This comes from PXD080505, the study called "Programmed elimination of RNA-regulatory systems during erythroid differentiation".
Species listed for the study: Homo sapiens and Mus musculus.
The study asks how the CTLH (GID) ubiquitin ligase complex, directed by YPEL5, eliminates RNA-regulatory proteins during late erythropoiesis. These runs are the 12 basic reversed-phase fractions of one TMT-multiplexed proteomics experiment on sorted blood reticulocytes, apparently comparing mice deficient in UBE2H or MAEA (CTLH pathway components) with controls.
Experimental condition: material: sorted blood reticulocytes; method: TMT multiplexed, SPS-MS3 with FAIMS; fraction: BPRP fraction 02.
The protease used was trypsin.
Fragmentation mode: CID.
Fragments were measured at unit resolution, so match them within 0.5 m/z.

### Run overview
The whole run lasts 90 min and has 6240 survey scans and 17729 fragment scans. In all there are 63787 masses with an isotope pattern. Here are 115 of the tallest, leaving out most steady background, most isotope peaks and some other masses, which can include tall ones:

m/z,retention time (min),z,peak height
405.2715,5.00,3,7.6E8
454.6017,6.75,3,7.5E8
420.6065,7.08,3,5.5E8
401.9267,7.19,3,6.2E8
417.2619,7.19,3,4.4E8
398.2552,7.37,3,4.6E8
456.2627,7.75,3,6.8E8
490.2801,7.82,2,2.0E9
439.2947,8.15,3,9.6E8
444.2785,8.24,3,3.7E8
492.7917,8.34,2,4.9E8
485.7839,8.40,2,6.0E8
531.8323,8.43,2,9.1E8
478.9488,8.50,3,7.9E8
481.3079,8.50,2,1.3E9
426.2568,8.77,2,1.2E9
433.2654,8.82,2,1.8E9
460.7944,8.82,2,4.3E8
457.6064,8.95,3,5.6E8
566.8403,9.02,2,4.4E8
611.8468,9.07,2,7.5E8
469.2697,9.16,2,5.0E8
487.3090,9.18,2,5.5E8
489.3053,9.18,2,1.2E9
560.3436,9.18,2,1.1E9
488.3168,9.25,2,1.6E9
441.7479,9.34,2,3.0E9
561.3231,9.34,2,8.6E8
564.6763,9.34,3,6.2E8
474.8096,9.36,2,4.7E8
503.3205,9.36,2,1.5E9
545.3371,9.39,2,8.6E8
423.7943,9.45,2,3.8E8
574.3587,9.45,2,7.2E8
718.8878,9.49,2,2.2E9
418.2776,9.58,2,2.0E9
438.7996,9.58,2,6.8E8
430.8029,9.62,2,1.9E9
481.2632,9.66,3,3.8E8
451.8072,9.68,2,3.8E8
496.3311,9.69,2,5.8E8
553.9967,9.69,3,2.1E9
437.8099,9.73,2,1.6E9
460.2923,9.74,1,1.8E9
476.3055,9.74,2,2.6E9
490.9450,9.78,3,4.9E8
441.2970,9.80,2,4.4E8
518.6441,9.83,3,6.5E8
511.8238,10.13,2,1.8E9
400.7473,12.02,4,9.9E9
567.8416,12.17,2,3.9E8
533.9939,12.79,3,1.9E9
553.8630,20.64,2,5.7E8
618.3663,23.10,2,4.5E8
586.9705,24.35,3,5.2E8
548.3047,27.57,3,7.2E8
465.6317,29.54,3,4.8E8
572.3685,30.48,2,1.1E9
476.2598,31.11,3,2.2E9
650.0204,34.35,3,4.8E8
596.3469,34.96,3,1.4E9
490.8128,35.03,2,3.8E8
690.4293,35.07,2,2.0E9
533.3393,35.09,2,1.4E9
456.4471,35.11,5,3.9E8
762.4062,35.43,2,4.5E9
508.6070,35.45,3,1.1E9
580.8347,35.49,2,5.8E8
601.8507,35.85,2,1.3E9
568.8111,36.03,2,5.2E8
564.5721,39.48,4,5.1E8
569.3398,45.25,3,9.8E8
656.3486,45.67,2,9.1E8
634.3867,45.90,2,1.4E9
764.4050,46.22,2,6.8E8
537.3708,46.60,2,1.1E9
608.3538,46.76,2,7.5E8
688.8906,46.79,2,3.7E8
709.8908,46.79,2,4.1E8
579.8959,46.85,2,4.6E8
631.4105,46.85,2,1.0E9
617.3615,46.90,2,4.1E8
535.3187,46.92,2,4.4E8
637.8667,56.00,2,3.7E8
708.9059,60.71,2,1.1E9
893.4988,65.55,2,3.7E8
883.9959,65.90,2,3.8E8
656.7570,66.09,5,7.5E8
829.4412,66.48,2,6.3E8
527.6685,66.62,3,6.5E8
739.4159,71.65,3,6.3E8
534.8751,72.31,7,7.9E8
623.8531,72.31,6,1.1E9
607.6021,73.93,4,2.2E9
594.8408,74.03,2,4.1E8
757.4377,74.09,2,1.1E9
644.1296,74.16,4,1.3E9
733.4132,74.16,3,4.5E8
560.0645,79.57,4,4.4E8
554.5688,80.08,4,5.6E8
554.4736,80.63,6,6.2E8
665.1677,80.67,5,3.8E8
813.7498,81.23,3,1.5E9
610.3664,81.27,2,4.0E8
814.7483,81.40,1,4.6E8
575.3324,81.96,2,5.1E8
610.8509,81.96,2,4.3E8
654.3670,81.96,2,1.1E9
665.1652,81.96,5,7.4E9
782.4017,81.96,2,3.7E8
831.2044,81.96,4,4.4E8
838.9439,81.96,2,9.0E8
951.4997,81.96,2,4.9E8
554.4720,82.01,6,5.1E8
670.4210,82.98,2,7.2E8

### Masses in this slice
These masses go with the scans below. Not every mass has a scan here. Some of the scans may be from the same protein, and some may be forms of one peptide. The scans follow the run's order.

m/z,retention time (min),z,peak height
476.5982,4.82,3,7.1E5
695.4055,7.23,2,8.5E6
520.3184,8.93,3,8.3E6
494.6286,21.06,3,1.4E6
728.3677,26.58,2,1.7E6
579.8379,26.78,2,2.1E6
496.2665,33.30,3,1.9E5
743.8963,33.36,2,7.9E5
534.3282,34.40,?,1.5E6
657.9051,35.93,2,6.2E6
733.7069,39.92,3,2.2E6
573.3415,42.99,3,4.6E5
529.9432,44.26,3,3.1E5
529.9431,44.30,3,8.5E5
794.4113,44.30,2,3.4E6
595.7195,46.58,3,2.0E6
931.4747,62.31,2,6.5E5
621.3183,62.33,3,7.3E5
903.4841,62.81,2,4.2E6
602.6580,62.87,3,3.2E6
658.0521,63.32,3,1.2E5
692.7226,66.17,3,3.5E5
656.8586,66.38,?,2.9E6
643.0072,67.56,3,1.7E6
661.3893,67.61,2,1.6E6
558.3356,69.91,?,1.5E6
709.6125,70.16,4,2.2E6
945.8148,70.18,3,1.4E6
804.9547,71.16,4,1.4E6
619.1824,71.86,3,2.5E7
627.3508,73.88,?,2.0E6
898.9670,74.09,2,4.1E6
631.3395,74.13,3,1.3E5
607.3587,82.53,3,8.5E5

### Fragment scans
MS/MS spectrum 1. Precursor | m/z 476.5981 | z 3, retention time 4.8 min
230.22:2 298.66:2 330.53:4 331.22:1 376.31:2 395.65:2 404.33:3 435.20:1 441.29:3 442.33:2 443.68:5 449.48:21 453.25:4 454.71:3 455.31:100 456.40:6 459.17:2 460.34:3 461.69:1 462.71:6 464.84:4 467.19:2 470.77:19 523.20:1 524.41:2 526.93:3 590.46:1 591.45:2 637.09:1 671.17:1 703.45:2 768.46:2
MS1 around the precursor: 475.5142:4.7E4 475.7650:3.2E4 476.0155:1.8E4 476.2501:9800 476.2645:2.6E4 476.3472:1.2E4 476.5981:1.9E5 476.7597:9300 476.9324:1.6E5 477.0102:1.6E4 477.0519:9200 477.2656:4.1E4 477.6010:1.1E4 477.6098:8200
Ion assignments: 376.31: y1 +K[TMT6plex]; 443.68: y5++; 768.46: b4; 453.25: b5++ +D[Cation:Na]; 526.93: b6++ +M[Oxidation]; 524.41: b2-H2O; 470.77: prec-H2O+++
Likeliest peptide: [TMT6plex]-RRPEDM[Oxidation]K[TMT6plex] with a sodium ion in place of a proton (+21.982 Da); the site is not settled, 75%; else anything else, 25%

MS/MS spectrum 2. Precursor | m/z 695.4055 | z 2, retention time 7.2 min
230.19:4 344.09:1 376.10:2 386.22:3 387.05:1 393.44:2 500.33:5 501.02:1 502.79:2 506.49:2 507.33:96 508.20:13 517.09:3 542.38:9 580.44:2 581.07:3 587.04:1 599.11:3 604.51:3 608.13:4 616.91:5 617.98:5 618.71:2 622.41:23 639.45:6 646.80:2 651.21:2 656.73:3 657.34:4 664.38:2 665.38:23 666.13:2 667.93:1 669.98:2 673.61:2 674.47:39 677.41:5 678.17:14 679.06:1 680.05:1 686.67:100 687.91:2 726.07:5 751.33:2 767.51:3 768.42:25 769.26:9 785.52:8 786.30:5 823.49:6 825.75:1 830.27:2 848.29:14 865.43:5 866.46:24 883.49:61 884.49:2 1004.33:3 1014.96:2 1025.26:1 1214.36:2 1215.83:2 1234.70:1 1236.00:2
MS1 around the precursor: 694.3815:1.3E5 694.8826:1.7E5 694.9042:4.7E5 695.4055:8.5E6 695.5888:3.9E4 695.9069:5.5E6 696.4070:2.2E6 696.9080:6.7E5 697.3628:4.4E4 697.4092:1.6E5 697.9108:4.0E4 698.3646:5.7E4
Ion assignments: 507.33: y2 +MK[TMT6plex]; 848.29: y5 +PED; 502.79: y6++ +R; 386.22: b1 +[TMT6plex]-R; 542.38: b2 +R; 639.45: b3 +P; 768.42: b4 +E; 883.49: b5 +D; 865.43: b5-H2O; 866.46: b5-NH3; 622.41: b3-NH3 or y3; 686.67: prec-H2O++; 508.20: y2 M+1; 769.26: b4 M+1; 884.49: b5 M+1
Likeliest peptide: [TMT6plex]-RRPEDMK[TMT6plex], 99%

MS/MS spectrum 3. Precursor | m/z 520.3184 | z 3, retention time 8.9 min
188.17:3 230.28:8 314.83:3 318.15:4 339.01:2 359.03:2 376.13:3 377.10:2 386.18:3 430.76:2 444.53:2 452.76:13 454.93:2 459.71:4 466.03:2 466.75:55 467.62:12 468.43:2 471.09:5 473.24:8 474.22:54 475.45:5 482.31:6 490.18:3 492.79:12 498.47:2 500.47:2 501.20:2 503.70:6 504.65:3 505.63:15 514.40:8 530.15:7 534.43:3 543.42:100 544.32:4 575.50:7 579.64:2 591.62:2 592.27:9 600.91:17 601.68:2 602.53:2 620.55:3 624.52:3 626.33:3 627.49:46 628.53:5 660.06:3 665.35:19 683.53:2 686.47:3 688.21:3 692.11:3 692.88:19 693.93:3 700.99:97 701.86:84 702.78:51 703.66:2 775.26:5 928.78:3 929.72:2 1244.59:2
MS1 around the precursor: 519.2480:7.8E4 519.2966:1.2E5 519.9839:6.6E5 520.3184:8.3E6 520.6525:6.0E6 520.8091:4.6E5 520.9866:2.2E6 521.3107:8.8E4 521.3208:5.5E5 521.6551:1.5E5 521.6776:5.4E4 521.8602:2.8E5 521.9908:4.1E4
Ion assignments: 376.13: y1 +K[TMT6plex]; 473.24: y2 +P; 627.49: y4 +PG; 492.79: y5++ +K[TMT6plex]; 543.42: y6++ +T; 600.91: y7++ +D; 474.22: b2 +[TMT6plex]-ED; 466.75: b4++ +TK[TMT6plex]; 514.40: prec-H2O+++; 628.53: y4 M+1
Likeliest peptide: [TMT6plex]-EDTK[TMT6plex]PGPK[TMT6plex], 99%

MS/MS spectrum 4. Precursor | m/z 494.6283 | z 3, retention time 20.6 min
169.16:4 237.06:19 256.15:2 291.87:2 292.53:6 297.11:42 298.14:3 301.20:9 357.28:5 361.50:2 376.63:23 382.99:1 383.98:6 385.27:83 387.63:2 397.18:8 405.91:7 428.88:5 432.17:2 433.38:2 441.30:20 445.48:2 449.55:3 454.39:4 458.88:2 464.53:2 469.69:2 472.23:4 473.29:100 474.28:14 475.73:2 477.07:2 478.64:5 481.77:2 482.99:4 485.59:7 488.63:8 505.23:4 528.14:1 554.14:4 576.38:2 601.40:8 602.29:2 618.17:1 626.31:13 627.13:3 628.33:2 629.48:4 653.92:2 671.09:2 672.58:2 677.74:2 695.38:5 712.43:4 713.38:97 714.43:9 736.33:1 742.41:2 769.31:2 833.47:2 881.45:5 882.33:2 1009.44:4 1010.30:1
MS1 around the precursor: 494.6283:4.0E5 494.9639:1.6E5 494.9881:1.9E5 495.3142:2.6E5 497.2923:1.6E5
Ion assignments: 473.29: y2 +PK[TMT6plex]; 237.06: y2++; 601.40: y3 +Q; 769.31: y5 +PA; 385.27: y5++; 428.88: y6++ +S; 301.20: b1 +[TMT6plex]-A; 626.31: b4 +PEV; 713.38: b5 +S; 357.28: b5++; 405.91: b6++ +P; 881.45: b7 +A; 441.30: b7++; 1009.44: b8 +Q; 505.23: b8++; 695.38: b5-H2O; 432.17: b7-H2O++; 376.63: y5-NH3++ or y5-H2O++; 474.28: y2 M+1; 602.29: y3 M+1; 627.13: b4 M+1; 714.43: b5 M+1; 882.33: b7 M+1; 1010.30: b8 M+1
Likeliest peptide: [TMT6plex]-APEVSPAQPK[TMT6plex], 99%

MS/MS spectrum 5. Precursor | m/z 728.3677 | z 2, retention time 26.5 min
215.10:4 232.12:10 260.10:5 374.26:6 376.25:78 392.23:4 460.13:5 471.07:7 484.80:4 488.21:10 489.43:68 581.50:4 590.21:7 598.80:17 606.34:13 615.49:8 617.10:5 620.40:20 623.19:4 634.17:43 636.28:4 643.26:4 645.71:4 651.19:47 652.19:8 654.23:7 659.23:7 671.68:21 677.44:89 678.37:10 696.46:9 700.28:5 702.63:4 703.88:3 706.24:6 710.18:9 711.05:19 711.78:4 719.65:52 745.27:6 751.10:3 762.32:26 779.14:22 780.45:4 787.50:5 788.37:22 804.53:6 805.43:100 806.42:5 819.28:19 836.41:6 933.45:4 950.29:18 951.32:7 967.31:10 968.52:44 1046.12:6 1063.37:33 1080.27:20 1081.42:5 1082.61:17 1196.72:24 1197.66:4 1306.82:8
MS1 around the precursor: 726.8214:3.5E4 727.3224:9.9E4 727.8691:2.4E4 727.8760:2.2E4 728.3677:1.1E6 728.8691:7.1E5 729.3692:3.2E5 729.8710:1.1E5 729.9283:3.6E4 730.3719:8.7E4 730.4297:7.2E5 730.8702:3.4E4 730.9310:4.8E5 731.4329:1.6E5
Ion assignments: 376.25: y1 +K[TMT6plex]; 489.43: y2 +L; 620.40: y3 +M; 677.44: y4 +G; 805.43: y5 +Q; 968.52: y6 +Y; 484.80: y6++; 1082.61: y7 +N; 1196.72: y8 +N; 598.80: y8++; 260.10: b2 +C[Carbamidomethyl]V; 374.26: b3 +N; 488.21: b4 +N; 651.19: b5 +Y; 836.41: b7 +QG; 967.31: b8 +M; 787.50: y5-H2O; 788.37: y5-NH3; 471.07: b4-NH3; 634.17: b5-NH3; 762.32: b6-NH3; 819.28: b7-NH3; 950.29: b8-NH3; 232.12: a2; 460.13: a4; 623.19: a5; 719.65: prec-H2O++; 652.19: b5 M+1; 678.37: y4 M+1; 806.42: y5 M+1; 951.32: b8-NH3 M+1; 1197.66: y8 M+1
Likeliest peptide: C[Carbamidomethyl]VNNYQGMLK[TMT6plex], 99%

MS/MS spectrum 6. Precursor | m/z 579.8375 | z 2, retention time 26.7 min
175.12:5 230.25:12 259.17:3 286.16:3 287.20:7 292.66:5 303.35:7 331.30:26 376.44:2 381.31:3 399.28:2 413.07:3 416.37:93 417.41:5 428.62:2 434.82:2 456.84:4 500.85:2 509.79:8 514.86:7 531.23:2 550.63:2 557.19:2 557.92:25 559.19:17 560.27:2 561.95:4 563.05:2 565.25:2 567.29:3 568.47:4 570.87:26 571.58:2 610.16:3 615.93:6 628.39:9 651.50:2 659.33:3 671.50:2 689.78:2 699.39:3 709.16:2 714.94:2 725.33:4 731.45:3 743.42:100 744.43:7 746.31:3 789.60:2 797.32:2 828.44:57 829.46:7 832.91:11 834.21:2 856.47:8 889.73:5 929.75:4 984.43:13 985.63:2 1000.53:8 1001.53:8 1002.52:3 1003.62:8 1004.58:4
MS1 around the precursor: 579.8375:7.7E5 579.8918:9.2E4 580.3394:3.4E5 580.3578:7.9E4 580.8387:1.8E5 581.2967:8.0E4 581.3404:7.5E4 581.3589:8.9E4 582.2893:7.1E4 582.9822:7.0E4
Ion assignments: 175.12: y1 +R; 416.37: y3 +LQ; 531.23: y4 +D; 731.45: y6 +SI; 828.44: y7 +P; 331.30: b1 +[TMT6plex]-T; 628.39: b4 +PSI; 743.42: b5 +D; 856.47: b6 +L; 984.43: b7 +Q; 286.16: y2-NH3; 399.28: y3-NH3; 725.33: b5-H2O; 570.87: prec-H2O++; 417.41: y3 M+1; 744.43: b5 M+1; 829.46: y7 M+1; 985.63: b7 M+1
Likeliest peptide: [TMT6plex]-TPSIDLQR, 99%

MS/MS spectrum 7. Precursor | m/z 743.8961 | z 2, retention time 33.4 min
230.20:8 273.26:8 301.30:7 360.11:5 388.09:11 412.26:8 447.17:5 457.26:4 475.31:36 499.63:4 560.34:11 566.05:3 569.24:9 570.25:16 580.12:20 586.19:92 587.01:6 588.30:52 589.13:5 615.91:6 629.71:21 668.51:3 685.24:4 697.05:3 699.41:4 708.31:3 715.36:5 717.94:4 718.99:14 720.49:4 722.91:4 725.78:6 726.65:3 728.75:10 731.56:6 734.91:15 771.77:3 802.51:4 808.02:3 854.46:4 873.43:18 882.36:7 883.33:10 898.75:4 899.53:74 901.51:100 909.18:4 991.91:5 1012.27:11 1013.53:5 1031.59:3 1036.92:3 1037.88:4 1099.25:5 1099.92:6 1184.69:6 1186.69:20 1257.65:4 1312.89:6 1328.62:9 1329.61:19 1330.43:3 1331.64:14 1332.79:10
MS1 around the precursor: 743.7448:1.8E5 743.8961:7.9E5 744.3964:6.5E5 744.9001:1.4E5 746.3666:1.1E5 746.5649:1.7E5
Ion assignments: 586.19: y4; 715.36: y5 +E; 802.51: y6 +S; 899.53: y7 +P; 1012.27: y8 +L; 1186.69: y10 +SS; 301.30: b1 +[TMT6plex]-A; 388.09: b2 +S; 475.31: b3 +S; 588.30: b4 +L; 685.24: b5 +P; 901.51: b7 +SE; 1184.69: b9 +PW; 569.24: y4-NH3; 882.36: y7-NH3; 457.26: b3-H2O; 570.25: b4-H2O; 883.33: b7-H2O; 273.26: a1; 360.11: a2; 447.17: a3; 560.34: a4; 873.43: a7; 734.91: prec-H2O++; 587.01: y4 M+1; 589.13: b4 M+1
Likeliest peptide: [TMT6plex]-ASSLPSEPWQR, 99%

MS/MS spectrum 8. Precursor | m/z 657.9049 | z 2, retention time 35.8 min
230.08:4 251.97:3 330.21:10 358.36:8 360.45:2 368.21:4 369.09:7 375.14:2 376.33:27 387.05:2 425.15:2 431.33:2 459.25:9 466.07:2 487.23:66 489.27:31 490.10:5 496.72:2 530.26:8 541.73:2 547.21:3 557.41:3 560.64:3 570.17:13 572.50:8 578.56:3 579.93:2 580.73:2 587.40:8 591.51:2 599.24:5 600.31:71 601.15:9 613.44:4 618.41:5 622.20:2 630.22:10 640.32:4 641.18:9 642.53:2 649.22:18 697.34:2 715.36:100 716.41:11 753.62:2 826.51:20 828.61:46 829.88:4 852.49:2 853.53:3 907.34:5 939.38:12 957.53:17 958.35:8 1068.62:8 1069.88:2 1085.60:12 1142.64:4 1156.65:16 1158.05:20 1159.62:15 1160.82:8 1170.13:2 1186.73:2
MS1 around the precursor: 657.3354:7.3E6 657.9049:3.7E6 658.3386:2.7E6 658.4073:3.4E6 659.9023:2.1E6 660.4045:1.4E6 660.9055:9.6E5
Ion assignments: 376.33: y1 +K[TMT6plex]; 489.27: y2 +L; 618.41: y3 +E; 715.36: y4 +P; 828.61: y5 +L; 957.53: y6 +E; 487.23: b2 +[TMT6plex]-QE; 600.31: b3 +L; 826.51: b5 +PE; 939.38: b6 +L; 330.21: a1; 459.25: a2; 572.50: a3; 490.10: y2 M+1; 601.15: b3 M+1; 716.41: y4 M+1; 958.35: y6 M+1
Likeliest peptide: [TMT6plex]-QELPELK[TMT6plex], 99%

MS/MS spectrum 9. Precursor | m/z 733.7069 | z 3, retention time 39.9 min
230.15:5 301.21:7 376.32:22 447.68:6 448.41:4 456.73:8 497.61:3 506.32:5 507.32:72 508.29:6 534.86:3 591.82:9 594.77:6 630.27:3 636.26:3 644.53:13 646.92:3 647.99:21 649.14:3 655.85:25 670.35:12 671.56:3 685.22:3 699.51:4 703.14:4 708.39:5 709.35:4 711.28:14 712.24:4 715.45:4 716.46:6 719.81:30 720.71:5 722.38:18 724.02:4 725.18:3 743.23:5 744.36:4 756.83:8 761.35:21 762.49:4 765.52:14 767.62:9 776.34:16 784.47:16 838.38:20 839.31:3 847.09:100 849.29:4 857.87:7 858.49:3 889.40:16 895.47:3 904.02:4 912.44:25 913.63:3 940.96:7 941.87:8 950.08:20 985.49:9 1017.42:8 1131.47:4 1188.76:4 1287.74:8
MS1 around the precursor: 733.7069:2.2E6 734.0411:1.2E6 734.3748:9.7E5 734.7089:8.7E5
Ion assignments: 376.32: y1 +K[TMT6plex]; 507.32: y2 +M; 670.35: y3 +Y; 784.47: y4 +N; 912.44: y5 +Q; 456.73: y5++; 506.32: y6++ +V; 534.86: y7++ +G; 591.82: y8++ +N; 655.85: y9++ +Q; 719.81: y10++ +Q; 776.34: y11++ +L; 857.87: y12++ +Y; 950.08: y14++ +PS; 985.49: y15++ +A; 230.15: b2 +TQ; 301.21: b3 +A; 761.35: b7; 889.40: b8 +Q; 1017.42: b9 +Q; 1131.47: b10 +N; 594.77: b11++ +G; 1287.74: b12 +V; 644.53: b12++; 708.39: b13++ +Q; 765.52: b14++ +N; 847.09: b15++ +Y; 895.47: y5-NH3; 940.96: y14-H2O++; 630.27: b6-H2O; 756.83: b14-H2O++ or b14-NH3++; 838.38: b15-H2O++ or b15-NH3++; 508.29: y2 M+1; 762.49: b7 M+1; 913.63: y5 M+1
Likeliest peptide: TQAPSYLQQNGVQNYMK[TMT6plex], 99%

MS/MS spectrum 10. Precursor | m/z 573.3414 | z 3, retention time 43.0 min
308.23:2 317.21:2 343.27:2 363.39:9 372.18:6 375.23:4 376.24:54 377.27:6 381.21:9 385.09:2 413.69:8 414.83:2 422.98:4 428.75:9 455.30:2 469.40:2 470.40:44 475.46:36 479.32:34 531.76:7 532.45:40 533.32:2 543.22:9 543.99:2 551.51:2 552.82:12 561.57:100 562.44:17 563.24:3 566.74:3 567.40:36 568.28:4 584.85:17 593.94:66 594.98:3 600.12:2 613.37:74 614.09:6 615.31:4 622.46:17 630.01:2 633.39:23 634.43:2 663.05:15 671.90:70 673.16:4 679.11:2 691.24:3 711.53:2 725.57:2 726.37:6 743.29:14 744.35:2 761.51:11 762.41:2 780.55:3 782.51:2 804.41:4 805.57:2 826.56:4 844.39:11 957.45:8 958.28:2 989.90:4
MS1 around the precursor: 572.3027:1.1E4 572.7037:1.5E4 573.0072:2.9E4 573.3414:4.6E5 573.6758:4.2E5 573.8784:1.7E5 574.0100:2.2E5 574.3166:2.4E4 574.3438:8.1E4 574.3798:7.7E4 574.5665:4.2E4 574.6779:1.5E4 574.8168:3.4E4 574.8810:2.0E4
Ion assignments: 376.24: y1 +K[TMT6plex]; 475.46: y2 +V; 532.45: y3 +G; 633.39: y4 +T; 761.51: y5 +Q; 381.21: y5++; 372.18: b2 +[TMT6plex]-AA; 743.29: b5 +EEI; 844.39: b6 +T; 957.45: b7 +L; 479.32: b7++; 543.22: b8++ +Q; 593.94: b9++ +T; 622.46: b10++ +G; 671.90: b11++ +V; 428.75: y6-H2O++; 470.40: b7-H2O++; 584.85: b9-H2O++; 613.37: b10-H2O++; 663.05: b11-H2O++; 567.40: prec-H2O+++; 377.27: y1 M+1; 533.32: y3 M+1; 634.43: y4 M+1; 744.35: b5 M+1; 762.41: y5 M+1; 958.28: b7 M+1
Likeliest peptide: [TMT6plex]-AAEEITLQTGVK[TMT6plex], 99%

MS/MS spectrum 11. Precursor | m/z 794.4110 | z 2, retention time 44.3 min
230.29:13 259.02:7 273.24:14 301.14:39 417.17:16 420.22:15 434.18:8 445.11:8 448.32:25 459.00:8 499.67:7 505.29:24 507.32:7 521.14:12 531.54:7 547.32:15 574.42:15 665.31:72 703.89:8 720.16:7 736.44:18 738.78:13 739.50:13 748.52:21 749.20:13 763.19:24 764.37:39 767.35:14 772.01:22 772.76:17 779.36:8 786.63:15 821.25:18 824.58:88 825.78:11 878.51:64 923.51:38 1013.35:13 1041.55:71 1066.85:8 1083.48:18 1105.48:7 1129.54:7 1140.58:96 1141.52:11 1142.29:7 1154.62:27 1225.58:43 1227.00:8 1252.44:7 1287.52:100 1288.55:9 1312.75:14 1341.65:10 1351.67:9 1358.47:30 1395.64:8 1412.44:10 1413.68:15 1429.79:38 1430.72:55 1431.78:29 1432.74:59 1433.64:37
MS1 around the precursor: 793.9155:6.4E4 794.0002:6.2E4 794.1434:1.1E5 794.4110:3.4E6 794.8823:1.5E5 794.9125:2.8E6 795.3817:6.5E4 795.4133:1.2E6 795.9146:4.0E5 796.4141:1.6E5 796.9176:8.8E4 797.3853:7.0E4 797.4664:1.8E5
Ion assignments: 434.18: y4; 547.32: y5 +I; 767.35: y7 +GY; 824.58: y8 +G; 923.51: y9 +V; 1083.48: y10 +C[Carbamidomethyl]; 1140.58: y11 +G; 1287.52: y12 +F; 301.14: b1 +[TMT6plex]-A; 448.32: b2 +F; 505.29: b3 +G; 665.31: b4 +C[Carbamidomethyl]; 764.37: b5 +V; 878.51: b7 +GG; 1041.55: b8 +Y; 1154.62: b9 +I; 1225.58: b10 +A; 1312.75: b11 +S; 1413.68: b12 +T; 259.02: y2-NH3; 417.17: y4-NH3; 1395.64: b12-H2O; 273.24: a1; 420.22: a2; 736.44: a5; 825.78: y8 M+1; 1141.52: y11 M+1; 1288.55: y12 M+1
Likeliest peptide: [TMT6plex]-AFGC[Carbamidomethyl]VGGYIASTR, 99%

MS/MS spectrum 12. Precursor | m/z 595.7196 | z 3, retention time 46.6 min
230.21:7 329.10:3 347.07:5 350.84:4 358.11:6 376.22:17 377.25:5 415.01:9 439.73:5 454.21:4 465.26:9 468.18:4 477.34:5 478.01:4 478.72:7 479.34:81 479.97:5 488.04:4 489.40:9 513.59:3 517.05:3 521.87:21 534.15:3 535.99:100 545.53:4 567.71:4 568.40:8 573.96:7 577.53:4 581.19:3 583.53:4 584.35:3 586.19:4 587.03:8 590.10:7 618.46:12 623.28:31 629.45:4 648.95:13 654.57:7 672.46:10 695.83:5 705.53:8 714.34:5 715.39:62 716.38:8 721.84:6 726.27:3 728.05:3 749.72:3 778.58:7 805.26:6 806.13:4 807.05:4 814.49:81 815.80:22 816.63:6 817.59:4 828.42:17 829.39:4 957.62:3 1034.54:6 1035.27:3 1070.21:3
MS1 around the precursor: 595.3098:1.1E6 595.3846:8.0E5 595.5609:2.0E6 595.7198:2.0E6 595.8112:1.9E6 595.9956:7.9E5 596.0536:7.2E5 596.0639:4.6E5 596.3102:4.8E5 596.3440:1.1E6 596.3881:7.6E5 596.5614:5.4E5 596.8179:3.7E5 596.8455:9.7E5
Compared with scan 8, the neutral mass is about 470.34 Da heavier. Recurring here: that scan's y1, y2, y3 and y4.
Ion assignments: 376.22: y1 +K[TMT6plex]; 489.40: y2 +L; 618.46: y3 +E; 715.39: y4 +P; 535.99: b5++; 648.95: b7++ +PE; 705.53: b8++ +L; 672.46: a2; 415.01: y5++ or b3++; 479.34: y6++ or b4++; 828.42: y5 or b3; 377.25: y1 M+1; 716.38: y4 M+1
Likeliest peptide: [TMT6plex]-LK[TMT6plex]QELPELK[TMT6plex], 99%

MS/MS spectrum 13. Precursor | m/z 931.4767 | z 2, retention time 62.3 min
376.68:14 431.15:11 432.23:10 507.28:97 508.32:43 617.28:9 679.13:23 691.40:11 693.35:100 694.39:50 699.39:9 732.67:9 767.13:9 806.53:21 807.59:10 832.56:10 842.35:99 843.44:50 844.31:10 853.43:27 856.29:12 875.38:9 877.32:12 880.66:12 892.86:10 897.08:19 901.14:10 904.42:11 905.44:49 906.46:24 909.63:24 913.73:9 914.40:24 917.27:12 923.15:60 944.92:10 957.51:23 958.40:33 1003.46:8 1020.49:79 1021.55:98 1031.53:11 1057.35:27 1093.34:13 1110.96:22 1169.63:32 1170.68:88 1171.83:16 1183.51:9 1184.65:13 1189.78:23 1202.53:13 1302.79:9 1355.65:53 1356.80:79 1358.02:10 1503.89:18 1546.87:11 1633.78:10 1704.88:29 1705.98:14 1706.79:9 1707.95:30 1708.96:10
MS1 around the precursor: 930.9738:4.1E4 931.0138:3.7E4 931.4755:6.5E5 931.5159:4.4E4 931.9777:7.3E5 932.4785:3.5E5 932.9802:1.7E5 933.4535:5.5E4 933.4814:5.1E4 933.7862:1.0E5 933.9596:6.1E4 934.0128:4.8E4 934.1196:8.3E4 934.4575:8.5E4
Ion assignments: 507.28: y2 +MK[TMT6plex]; 842.35: y5 +YGD; 957.51: y6 +D; 1169.63: y8 +IV; 431.15: b2 +[TMT6plex]-SN; 693.35: b4 +FD; 806.53: b5 +I; 905.44: b6 +V; 1020.49: b7 +D; 1183.51: b8 +Y; 1355.65: b10 +GD; 1003.46: b7-NH3; 508.32: y2 M+1; 694.39: b4 M+1; 807.59: b5 M+1; 843.44: y5 M+1; 906.46: b6 M+1
Likeliest peptide: [TMT6plex]-SNFDIVDYGDMK[TMT6plex], 99%

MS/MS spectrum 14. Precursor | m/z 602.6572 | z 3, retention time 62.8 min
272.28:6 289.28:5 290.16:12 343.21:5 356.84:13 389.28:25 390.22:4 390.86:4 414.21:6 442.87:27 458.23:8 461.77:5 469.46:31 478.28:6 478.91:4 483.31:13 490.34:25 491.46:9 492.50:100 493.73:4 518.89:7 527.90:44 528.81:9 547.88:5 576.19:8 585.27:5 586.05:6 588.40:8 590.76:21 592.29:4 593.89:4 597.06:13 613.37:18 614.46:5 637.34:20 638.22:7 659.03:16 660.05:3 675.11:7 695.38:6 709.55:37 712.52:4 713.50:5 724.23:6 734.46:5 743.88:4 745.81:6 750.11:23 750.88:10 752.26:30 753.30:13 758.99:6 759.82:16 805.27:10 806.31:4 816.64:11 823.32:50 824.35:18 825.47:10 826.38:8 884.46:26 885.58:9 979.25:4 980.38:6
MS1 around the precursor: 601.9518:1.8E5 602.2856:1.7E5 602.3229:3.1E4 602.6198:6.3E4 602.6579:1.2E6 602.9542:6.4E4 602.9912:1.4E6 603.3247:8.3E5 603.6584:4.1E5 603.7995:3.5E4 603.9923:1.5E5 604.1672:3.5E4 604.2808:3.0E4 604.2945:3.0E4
Ion assignments: 290.16: y2 +DR; 389.28: y3 +V; 637.34: y5 +FT; 752.26: y6 +D; 823.32: y7 +A; 461.77: y8++ +V; 547.88: y10++ +DG; 613.37: b4; 712.52: b5 +V; 356.84: b5++; 884.46: b7 +DG; 442.87: b7++; 492.50: b8++ +V; 527.90: b9++ +A; 659.03: b11++ +DF; 709.55: b12++ +T; 758.99: b13++ +V; 816.64: b14++ +D; 588.40: y11-H2O++; 695.38: b5-NH3; 483.31: b8-H2O++; 750.11: b13-H2O++; 490.34: y4 or y9++; 390.22: y3 M+1; 614.46: b4 M+1; 638.22: y5 M+1; 824.35: y7 M+1; 885.58: b7 M+1
Likeliest peptide: [TMT6plex]-ALAQVDGVADFTVDR, 99%

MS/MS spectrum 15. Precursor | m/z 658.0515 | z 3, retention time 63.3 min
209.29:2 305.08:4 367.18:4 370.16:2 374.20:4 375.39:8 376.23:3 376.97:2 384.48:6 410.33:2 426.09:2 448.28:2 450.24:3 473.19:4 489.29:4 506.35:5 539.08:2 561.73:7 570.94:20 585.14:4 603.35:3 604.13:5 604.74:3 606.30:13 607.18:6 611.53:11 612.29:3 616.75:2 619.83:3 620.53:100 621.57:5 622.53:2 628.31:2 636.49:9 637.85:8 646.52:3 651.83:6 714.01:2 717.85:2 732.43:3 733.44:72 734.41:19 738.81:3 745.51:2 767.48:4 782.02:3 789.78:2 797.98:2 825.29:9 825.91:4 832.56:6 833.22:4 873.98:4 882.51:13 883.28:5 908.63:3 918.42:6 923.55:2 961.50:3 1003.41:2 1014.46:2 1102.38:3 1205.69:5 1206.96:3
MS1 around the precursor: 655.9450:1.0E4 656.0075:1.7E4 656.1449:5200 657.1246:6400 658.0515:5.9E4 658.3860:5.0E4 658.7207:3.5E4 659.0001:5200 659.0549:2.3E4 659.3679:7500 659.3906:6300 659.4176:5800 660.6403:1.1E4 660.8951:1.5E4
Ion assignments: 489.29: y2 +LK[TMT6plex]; 636.49: y3 +F; 733.44: y4 +P; 367.18: y4++; 832.56: y5 +V; 961.50: y6 +E; 1205.69: y8 +PF; 603.35: y8++; 782.02: y9++ +K[TMT6plex]; 825.29: y10++ +S; 882.51: y11++ +N; 767.48: b5; 506.35: b7++ +PF; 570.94: b8++ +E; 620.53: b9++ +V; 606.30: y12-H2O+++; 305.08: b3-H2O; 611.53: b9-H2O++; 734.41: y4 M+1
Likeliest peptide: HANSK[TMT6plex]PFEVPFLK[TMT6plex], 99%

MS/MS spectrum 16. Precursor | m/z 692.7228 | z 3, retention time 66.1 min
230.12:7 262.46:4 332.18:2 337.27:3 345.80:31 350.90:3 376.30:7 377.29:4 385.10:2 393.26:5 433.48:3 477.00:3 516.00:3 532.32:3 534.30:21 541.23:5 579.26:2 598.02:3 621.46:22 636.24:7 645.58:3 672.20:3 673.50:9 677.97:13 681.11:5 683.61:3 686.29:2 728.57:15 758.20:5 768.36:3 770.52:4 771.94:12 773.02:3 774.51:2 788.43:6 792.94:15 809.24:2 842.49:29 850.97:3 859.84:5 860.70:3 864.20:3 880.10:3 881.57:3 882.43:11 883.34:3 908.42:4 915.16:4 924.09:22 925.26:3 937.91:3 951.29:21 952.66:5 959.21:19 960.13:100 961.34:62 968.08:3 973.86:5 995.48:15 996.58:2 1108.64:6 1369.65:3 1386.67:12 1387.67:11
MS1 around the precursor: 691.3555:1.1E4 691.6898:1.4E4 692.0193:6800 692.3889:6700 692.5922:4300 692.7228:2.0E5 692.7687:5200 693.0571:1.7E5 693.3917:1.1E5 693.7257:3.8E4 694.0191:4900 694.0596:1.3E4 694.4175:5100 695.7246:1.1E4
Ion assignments: 376.30: y1 +K[TMT6plex]; 534.30: y3 +GT; 345.80: y4++ +R; 541.23: y7++ +LYD; 598.02: y8++ +L; 728.57: y10++ +FN; 792.94: y11++ +E; 393.26: b1 +[TMT6plex]-Y; 621.46: b3 +VE; 768.36: b4 +F; 882.43: b5 +N; 995.48: b6 +L; 1108.64: b7 +L; 1386.67: b9 +YD; 771.94: b10++ +R; 850.97: b12++ +GT; 673.50: y4-NH3; 788.43: y5-NH3; 532.32: y7-H2O++; 1369.65: b9-NH3; 883.34: b5 M+1; 996.58: b6 M+1; 1387.67: b9 M+1
Likeliest peptide: [TMT6plex]-YVEFNLLYDRGTK[TMT6plex], 99%

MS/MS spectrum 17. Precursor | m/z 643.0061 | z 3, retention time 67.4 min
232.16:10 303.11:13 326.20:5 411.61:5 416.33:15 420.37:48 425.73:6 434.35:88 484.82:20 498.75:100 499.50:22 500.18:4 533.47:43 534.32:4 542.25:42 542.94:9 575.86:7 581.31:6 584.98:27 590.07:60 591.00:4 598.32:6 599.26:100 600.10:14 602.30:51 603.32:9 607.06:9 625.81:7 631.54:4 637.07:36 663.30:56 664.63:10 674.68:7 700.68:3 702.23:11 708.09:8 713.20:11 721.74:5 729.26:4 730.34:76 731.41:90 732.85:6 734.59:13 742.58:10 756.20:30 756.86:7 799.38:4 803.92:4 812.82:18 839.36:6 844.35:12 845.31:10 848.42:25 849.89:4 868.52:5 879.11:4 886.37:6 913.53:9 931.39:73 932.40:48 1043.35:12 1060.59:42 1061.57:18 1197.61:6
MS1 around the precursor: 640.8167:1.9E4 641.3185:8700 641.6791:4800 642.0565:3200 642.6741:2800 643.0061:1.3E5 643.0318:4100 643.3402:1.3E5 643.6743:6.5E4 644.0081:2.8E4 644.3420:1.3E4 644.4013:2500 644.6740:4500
Ion assignments: 232.16: y2 +GR; 303.11: y3 +A; 416.33: y4 +L; 602.30: y5 +W; 731.41: y6 +E; 844.35: y7 +L; 931.39: y8 +S; 1060.59: y9 +E; 1197.61: y10 +H; 664.63: y11++ +M; 721.74: y12++ +N; 730.34: b5; 434.35: b6++ +H; 498.75: b7++ +E; 542.25: b8++ +S; 663.30: b10++ +LE; 756.20: b11++ +W; 812.82: b12++ +L; 848.42: b13++ +A; 581.31: b4-H2O; 533.47: b8-H2O++; 803.92: b12-H2O++; 599.26: b4 or y10++; 637.07: prec-H2O+++; 603.32: y5 M+1; 932.40: y8 M+1; 1061.57: y9 M+1
Likeliest peptide: [TMT6plex]-ALANMHESLEWLAGR, 99%

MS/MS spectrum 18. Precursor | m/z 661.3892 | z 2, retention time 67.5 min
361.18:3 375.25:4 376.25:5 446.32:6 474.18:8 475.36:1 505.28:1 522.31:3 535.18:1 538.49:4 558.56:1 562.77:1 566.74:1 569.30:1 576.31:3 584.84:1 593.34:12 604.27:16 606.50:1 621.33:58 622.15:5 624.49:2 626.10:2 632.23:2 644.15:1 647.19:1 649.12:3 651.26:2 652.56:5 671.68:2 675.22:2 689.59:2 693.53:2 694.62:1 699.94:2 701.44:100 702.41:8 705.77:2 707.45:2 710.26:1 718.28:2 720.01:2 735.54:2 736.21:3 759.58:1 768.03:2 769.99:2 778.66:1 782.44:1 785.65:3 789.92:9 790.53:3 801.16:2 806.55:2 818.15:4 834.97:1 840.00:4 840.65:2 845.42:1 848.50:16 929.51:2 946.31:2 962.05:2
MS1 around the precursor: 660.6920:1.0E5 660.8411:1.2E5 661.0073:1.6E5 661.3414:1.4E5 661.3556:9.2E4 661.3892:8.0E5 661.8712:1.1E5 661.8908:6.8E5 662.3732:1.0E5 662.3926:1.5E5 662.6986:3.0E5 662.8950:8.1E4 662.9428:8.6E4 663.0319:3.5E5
Ion assignments: 376.25: y1 +K[TMT6plex]; 701.44: y4 +PEV; 848.50: y5 +F; 538.49: y7++ +NL; 361.18: b3 +FVN; 474.18: b4 +L; 621.33: b5 +F; 718.28: b6 +P; 929.51: b8-NH3; 446.32: a4; 593.34: a5; 604.27: b5-NH3 or y3; 652.56: prec-H2O++; 622.15: b5 M+1; 702.41: y4 M+1
Likeliest peptide: FVNLFPEVK[TMT6plex], 99%

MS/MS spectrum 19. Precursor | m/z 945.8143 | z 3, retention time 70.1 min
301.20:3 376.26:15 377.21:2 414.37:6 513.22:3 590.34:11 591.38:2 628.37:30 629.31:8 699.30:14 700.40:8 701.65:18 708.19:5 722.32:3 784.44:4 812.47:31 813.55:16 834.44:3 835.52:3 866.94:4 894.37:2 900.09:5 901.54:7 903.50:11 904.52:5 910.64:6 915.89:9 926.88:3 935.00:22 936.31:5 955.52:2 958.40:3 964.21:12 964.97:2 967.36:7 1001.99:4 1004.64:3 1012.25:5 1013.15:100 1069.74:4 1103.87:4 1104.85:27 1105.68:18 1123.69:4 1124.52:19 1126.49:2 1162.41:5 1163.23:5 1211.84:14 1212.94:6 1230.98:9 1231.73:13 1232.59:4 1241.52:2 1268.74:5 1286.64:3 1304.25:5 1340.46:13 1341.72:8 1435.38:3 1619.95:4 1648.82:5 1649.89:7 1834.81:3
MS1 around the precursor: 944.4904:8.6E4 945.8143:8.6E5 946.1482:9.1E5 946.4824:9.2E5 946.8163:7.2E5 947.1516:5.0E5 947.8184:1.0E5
Ion assignments: 376.26: y1 +K[TMT6plex]; 590.34: y3 +VD; 903.50: y6 +PTD; 915.89: y14++; 964.21: y15++ +P; 1104.85: y18++ +ALP; 1211.84: y20++ +VD; 301.20: b1 +[TMT6plex]-A; 414.37: b2 +I; 513.22: b3 +V; 628.37: b4 +D; 812.47: b6 +AL; 910.64: b15++; 1123.69: b19++; 1230.98: b21++ +VD; 901.54: b15-H2O++; 377.21: y1 M+1; 591.38: y3 M+1; 629.31: b4 M+1; 813.55: b6 M+1; 904.52: y6 M+1
Likeliest peptide: [TMT6plex]-AIVDALPPPC[Carbamidomethyl]ESAC[Carbamidomethyl]SLPTDVDK[TMT6plex] + a sodium ion in place of a proton (+21.982 Da) (site open), 90%

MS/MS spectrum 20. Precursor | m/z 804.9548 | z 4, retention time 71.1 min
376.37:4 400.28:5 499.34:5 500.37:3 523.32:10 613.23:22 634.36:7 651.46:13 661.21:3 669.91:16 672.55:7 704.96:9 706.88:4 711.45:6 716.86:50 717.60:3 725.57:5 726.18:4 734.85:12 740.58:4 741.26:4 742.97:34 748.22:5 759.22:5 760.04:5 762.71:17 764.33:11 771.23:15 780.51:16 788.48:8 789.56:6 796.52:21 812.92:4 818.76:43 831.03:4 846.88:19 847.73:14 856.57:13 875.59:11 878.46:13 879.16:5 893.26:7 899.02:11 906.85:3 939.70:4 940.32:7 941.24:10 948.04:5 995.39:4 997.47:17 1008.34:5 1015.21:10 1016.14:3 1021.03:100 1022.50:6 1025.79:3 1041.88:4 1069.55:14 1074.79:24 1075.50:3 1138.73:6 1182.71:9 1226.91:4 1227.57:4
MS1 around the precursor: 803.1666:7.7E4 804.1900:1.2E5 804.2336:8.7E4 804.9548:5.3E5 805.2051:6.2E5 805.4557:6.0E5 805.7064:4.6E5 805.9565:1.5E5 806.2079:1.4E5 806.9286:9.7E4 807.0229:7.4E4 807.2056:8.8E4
Ion assignments: 376.37: y1 +K[TMT6plex]; 523.32: y2 +F; 651.46: y3 +Q; 764.33: y4 +I; 878.46: y5 +N; 1074.79: y14++; 716.86: y14+++; 788.48: y17+++ +SGA; 400.28: b2 +[TMT6plex]-GL; 499.34: b3 +V; 613.23: b4 +N; 1069.55: b9; 762.71: b11++ +PK[TMT6plex]; 875.59: b13++ +PE
Likeliest peptide: [TMT6plex]-GLVNLQSGAPK[TMT6plex]PEENPNLNIQFK[TMT6plex] plus a sodium ion in place of a proton (+21.982 Da), site not determined, 90%

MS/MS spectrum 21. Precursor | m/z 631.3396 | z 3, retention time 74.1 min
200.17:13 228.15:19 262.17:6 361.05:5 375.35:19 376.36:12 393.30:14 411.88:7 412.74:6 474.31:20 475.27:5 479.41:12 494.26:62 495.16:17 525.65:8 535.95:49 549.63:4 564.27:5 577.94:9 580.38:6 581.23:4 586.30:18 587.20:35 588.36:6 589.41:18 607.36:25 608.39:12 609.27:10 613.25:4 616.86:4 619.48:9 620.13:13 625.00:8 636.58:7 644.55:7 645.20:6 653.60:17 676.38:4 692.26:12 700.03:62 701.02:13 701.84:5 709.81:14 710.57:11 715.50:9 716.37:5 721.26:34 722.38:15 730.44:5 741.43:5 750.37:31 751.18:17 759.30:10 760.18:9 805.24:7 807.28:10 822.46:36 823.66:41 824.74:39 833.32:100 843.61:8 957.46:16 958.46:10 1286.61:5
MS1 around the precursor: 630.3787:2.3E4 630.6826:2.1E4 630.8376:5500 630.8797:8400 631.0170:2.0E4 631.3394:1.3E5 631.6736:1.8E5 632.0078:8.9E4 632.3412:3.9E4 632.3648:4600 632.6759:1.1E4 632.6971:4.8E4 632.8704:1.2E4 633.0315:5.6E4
Ion assignments: 262.17: y2 +SR; 393.30: y3 +M; 494.26: y4 +T; 607.36: y5 +I; 721.26: y6 +N; 822.46: y7 +T; 411.88: y7++; 525.65: y9++ +NL; 653.60: y11++ +QQ; 709.81: y12++ +L; 759.30: y13++ +V; 833.32: y14++ +F; 228.15: b2 +NI; 375.35: b3 +F; 474.31: b4 +V; 587.20: b5 +L; 715.50: b6 +Q; 843.61: b7 +Q; 957.46: b8 +N; 479.41: b8++; 535.95: b9++ +L; 586.30: b10++ +T; 700.03: b12++ +NI; 750.37: b13++ +T; 580.38: y10-H2O++; 644.55: y11-H2O++; 741.43: b13-H2O++; 200.17: a2; 589.41: y10++ or y5-H2O; 475.27: b4 M+1; 495.16: y4 M+1; 588.36: b5 M+1; 608.39: y5 M+1; 716.37: b6 M+1; 722.38: y6 M+1; 958.46: b8 M+1
Likeliest peptide: NIFVLQQNLTNITMSR, 99%

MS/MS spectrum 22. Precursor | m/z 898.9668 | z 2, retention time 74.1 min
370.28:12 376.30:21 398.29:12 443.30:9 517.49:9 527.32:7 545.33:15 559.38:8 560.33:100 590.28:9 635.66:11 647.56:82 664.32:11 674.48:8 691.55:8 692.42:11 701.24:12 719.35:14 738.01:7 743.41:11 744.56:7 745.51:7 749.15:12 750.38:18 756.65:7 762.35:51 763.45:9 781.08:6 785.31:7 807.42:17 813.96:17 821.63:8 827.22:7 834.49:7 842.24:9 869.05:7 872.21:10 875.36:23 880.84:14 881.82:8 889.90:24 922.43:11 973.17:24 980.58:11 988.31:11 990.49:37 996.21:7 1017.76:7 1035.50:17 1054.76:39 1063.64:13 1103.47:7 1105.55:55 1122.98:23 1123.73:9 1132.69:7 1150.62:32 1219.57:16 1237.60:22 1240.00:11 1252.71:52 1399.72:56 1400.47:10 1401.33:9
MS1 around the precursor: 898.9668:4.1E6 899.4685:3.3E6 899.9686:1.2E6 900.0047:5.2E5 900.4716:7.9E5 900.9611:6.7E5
Ion assignments: 376.30: y1 +K[TMT6plex]; 560.33: y3 +PS; 647.56: y4 +S; 762.35: y5 +D; 990.49: y7 +DL; 1105.55: y8 +D; 1252.71: y9 +F; 1399.72: y10 +F; 785.31: y12++ +GI; 813.96: y13++ +G; 398.29: b5; 545.33: b6 +F; 692.42: b7 +F; 807.42: b8 +D; 922.43: b9 +D; 1035.50: b10 +L; 1150.62: b11 +D; 1237.60: b12 +S; 745.51: y5-NH3; 691.55: y10-H2O++; 527.32: b6-H2O; 674.48: b7-H2O; 1132.69: b11-H2O; 1219.57: b12-H2O; 370.28: a5; 889.90: prec-H2O++; 763.45: y5 M+1
Likeliest peptide: GIGGIFFDDLDSPSK[TMT6plex], 99%

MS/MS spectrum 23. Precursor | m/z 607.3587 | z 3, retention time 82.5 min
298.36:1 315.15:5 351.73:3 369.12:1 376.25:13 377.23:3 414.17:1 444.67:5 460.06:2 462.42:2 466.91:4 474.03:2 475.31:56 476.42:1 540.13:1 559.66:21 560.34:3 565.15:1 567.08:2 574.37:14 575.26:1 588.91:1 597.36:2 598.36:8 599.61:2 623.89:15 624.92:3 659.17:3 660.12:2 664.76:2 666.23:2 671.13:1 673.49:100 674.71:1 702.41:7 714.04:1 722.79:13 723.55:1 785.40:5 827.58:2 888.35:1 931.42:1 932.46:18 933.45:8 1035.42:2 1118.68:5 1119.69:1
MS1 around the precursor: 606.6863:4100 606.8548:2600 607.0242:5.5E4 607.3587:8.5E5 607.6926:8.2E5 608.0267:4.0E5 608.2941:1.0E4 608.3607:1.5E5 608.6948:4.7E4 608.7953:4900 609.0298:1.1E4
Ion assignments: 376.25: y1 +K[TMT6plex]; 475.31: y2 +V; 574.37: y3 +V; 702.41: y4 +Q; 351.73: y4++; 444.67: y5++ +W; 785.40: b4; 932.46: b5 +F; 466.91: b5++; 1118.68: b6 +W; 559.66: b6++; 623.89: b7++ +Q; 673.49: b8++ +V; 722.79: b9++ +V; 377.23: y1 M+1; 476.42: y2 M+1; 575.26: y3 M+1; 933.45: b5 M+1; 1119.69: b6 M+1
Likeliest peptide: [TMT6plex]-QIQWFWQVVK[TMT6plex], 99%

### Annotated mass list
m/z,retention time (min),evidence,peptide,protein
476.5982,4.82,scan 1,"[TMT6plex]-RRPEDM[Oxidation]K[TMT6plex] and a sodium ion in place of a proton (+21.982 Da), position not fixed by the fragments (uncertain)","Cpox, if the peptide is right"
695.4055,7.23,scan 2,[TMT6plex]-RRPEDMK[TMT6plex],Cpox
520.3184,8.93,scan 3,[TMT6plex]-EDTK[TMT6plex]PGPK[TMT6plex],Prrc2c
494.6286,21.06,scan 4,[TMT6plex]-APEVSPAQPK[TMT6plex],Prrc2c
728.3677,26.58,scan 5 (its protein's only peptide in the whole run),C[Carbamidomethyl]VNNYQGMLK[TMT6plex],Tiprl (rests on one peptide)
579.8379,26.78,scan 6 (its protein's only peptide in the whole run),[TMT6plex]-TPSIDLQR,Dennd4a (rests on one peptide)
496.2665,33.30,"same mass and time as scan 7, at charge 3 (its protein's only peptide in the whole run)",[TMT6plex]-ASSLPSEPWQR,Fam117a (rests on one peptide)
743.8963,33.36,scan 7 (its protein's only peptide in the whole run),[TMT6plex]-ASSLPSEPWQR,Fam117a (rests on one peptide)
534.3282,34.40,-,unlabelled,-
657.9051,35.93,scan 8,[TMT6plex]-QELPELK[TMT6plex],Gpcpd1
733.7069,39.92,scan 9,TQAPSYLQQNGVQNYMK[TMT6plex],Cul5
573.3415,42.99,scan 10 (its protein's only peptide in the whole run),[TMT6plex]-AAEEITLQTGVK[TMT6plex],Mtr (rests on one peptide)
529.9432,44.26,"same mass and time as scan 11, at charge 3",[TMT6plex]-AFGC[Carbamidomethyl]VGGYIASTR,Alas2
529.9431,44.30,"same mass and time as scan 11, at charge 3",[TMT6plex]-AFGC[Carbamidomethyl]VGGYIASTR,Alas2
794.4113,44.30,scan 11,[TMT6plex]-AFGC[Carbamidomethyl]VGGYIASTR,Alas2
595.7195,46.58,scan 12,[TMT6plex]-LK[TMT6plex]QELPELK[TMT6plex],Gpcpd1
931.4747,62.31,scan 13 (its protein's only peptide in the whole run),[TMT6plex]-SNFDIVDYGDMK[TMT6plex],Poc1a (rests on one peptide)
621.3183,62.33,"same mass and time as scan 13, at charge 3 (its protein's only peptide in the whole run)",[TMT6plex]-SNFDIVDYGDMK[TMT6plex],Poc1a (rests on one peptide)
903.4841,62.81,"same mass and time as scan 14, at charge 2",[TMT6plex]-ALAQVDGVADFTVDR,Cpox
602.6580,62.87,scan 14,[TMT6plex]-ALAQVDGVADFTVDR,Cpox
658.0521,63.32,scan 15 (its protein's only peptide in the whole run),HANSK[TMT6plex]PFEVPFLK[TMT6plex],Nudt5 (rests on one peptide)
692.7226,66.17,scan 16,[TMT6plex]-YVEFNLLYDRGTK[TMT6plex],Cpox
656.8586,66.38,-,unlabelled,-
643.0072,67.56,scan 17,[TMT6plex]-ALANMHESLEWLAGR,Exoc4
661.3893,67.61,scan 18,FVNLFPEVK[TMT6plex],Ap2a2
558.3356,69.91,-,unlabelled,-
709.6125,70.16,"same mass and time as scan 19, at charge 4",[TMT6plex]-AIVDALPPPC[Carbamidomethyl]ESAC[Carbamidomethyl]SLPTDVDK[TMT6plex] with a sodium ion in place of a proton (+21.982 Da) (unlocalised),Ppa1
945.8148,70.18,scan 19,"[TMT6plex]-AIVDALPPPC[Carbamidomethyl]ESAC[Carbamidomethyl]SLPTDVDK[TMT6plex], carrying a sodium ion in place of a proton (+21.982 Da) at an undetermined site",Ppa1
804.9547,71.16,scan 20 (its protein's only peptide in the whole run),[TMT6plex]-GLVNLQSGAPK[TMT6plex]PEENPNLNIQFK[TMT6plex] + a sodium ion in place of a proton (+21.982 Da) (site open),Ap3m1 (rests on one peptide)
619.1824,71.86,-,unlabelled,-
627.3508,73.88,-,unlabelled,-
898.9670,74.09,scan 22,GIGGIFFDDLDSPSK[TMT6plex],Cpox
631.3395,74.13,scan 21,NIFVLQQNLTNITMSR,Exoc4
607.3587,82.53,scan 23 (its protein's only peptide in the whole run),[TMT6plex]-QIQWFWQVVK[TMT6plex],Wwp2 (rests on one peptide)

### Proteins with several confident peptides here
- Scans 2, 14, 16 and 22: 4 peptides of Oxygen-dependent coproporphyrinogen-III oxidase, mitochondrial (Cpox, P36552). These scans cover residues 132-138, 155-169, 322-336 and 381-393 of its 443 residues. Scan 1 may belong here too.
- Scans 3 and 4: 2 peptides of Protein PRRC2C (Prrc2c, Q3TLH4). These scans cover residues 98-107 and 1603-1610 of its 2846 residues.
- Scans 8 and 12: 2 peptides of Glycerophosphocholine phosphodiesterase GPCPD1 (Gpcpd1, Q8C0L9). These scans cover residues 633-641 of its 675 residues.
- Scans 17 and 21: 2 peptides of Exocyst complex component 4 (Exoc4, O35382). These scans cover residues 710-724 and 874-889 of its 975 residues.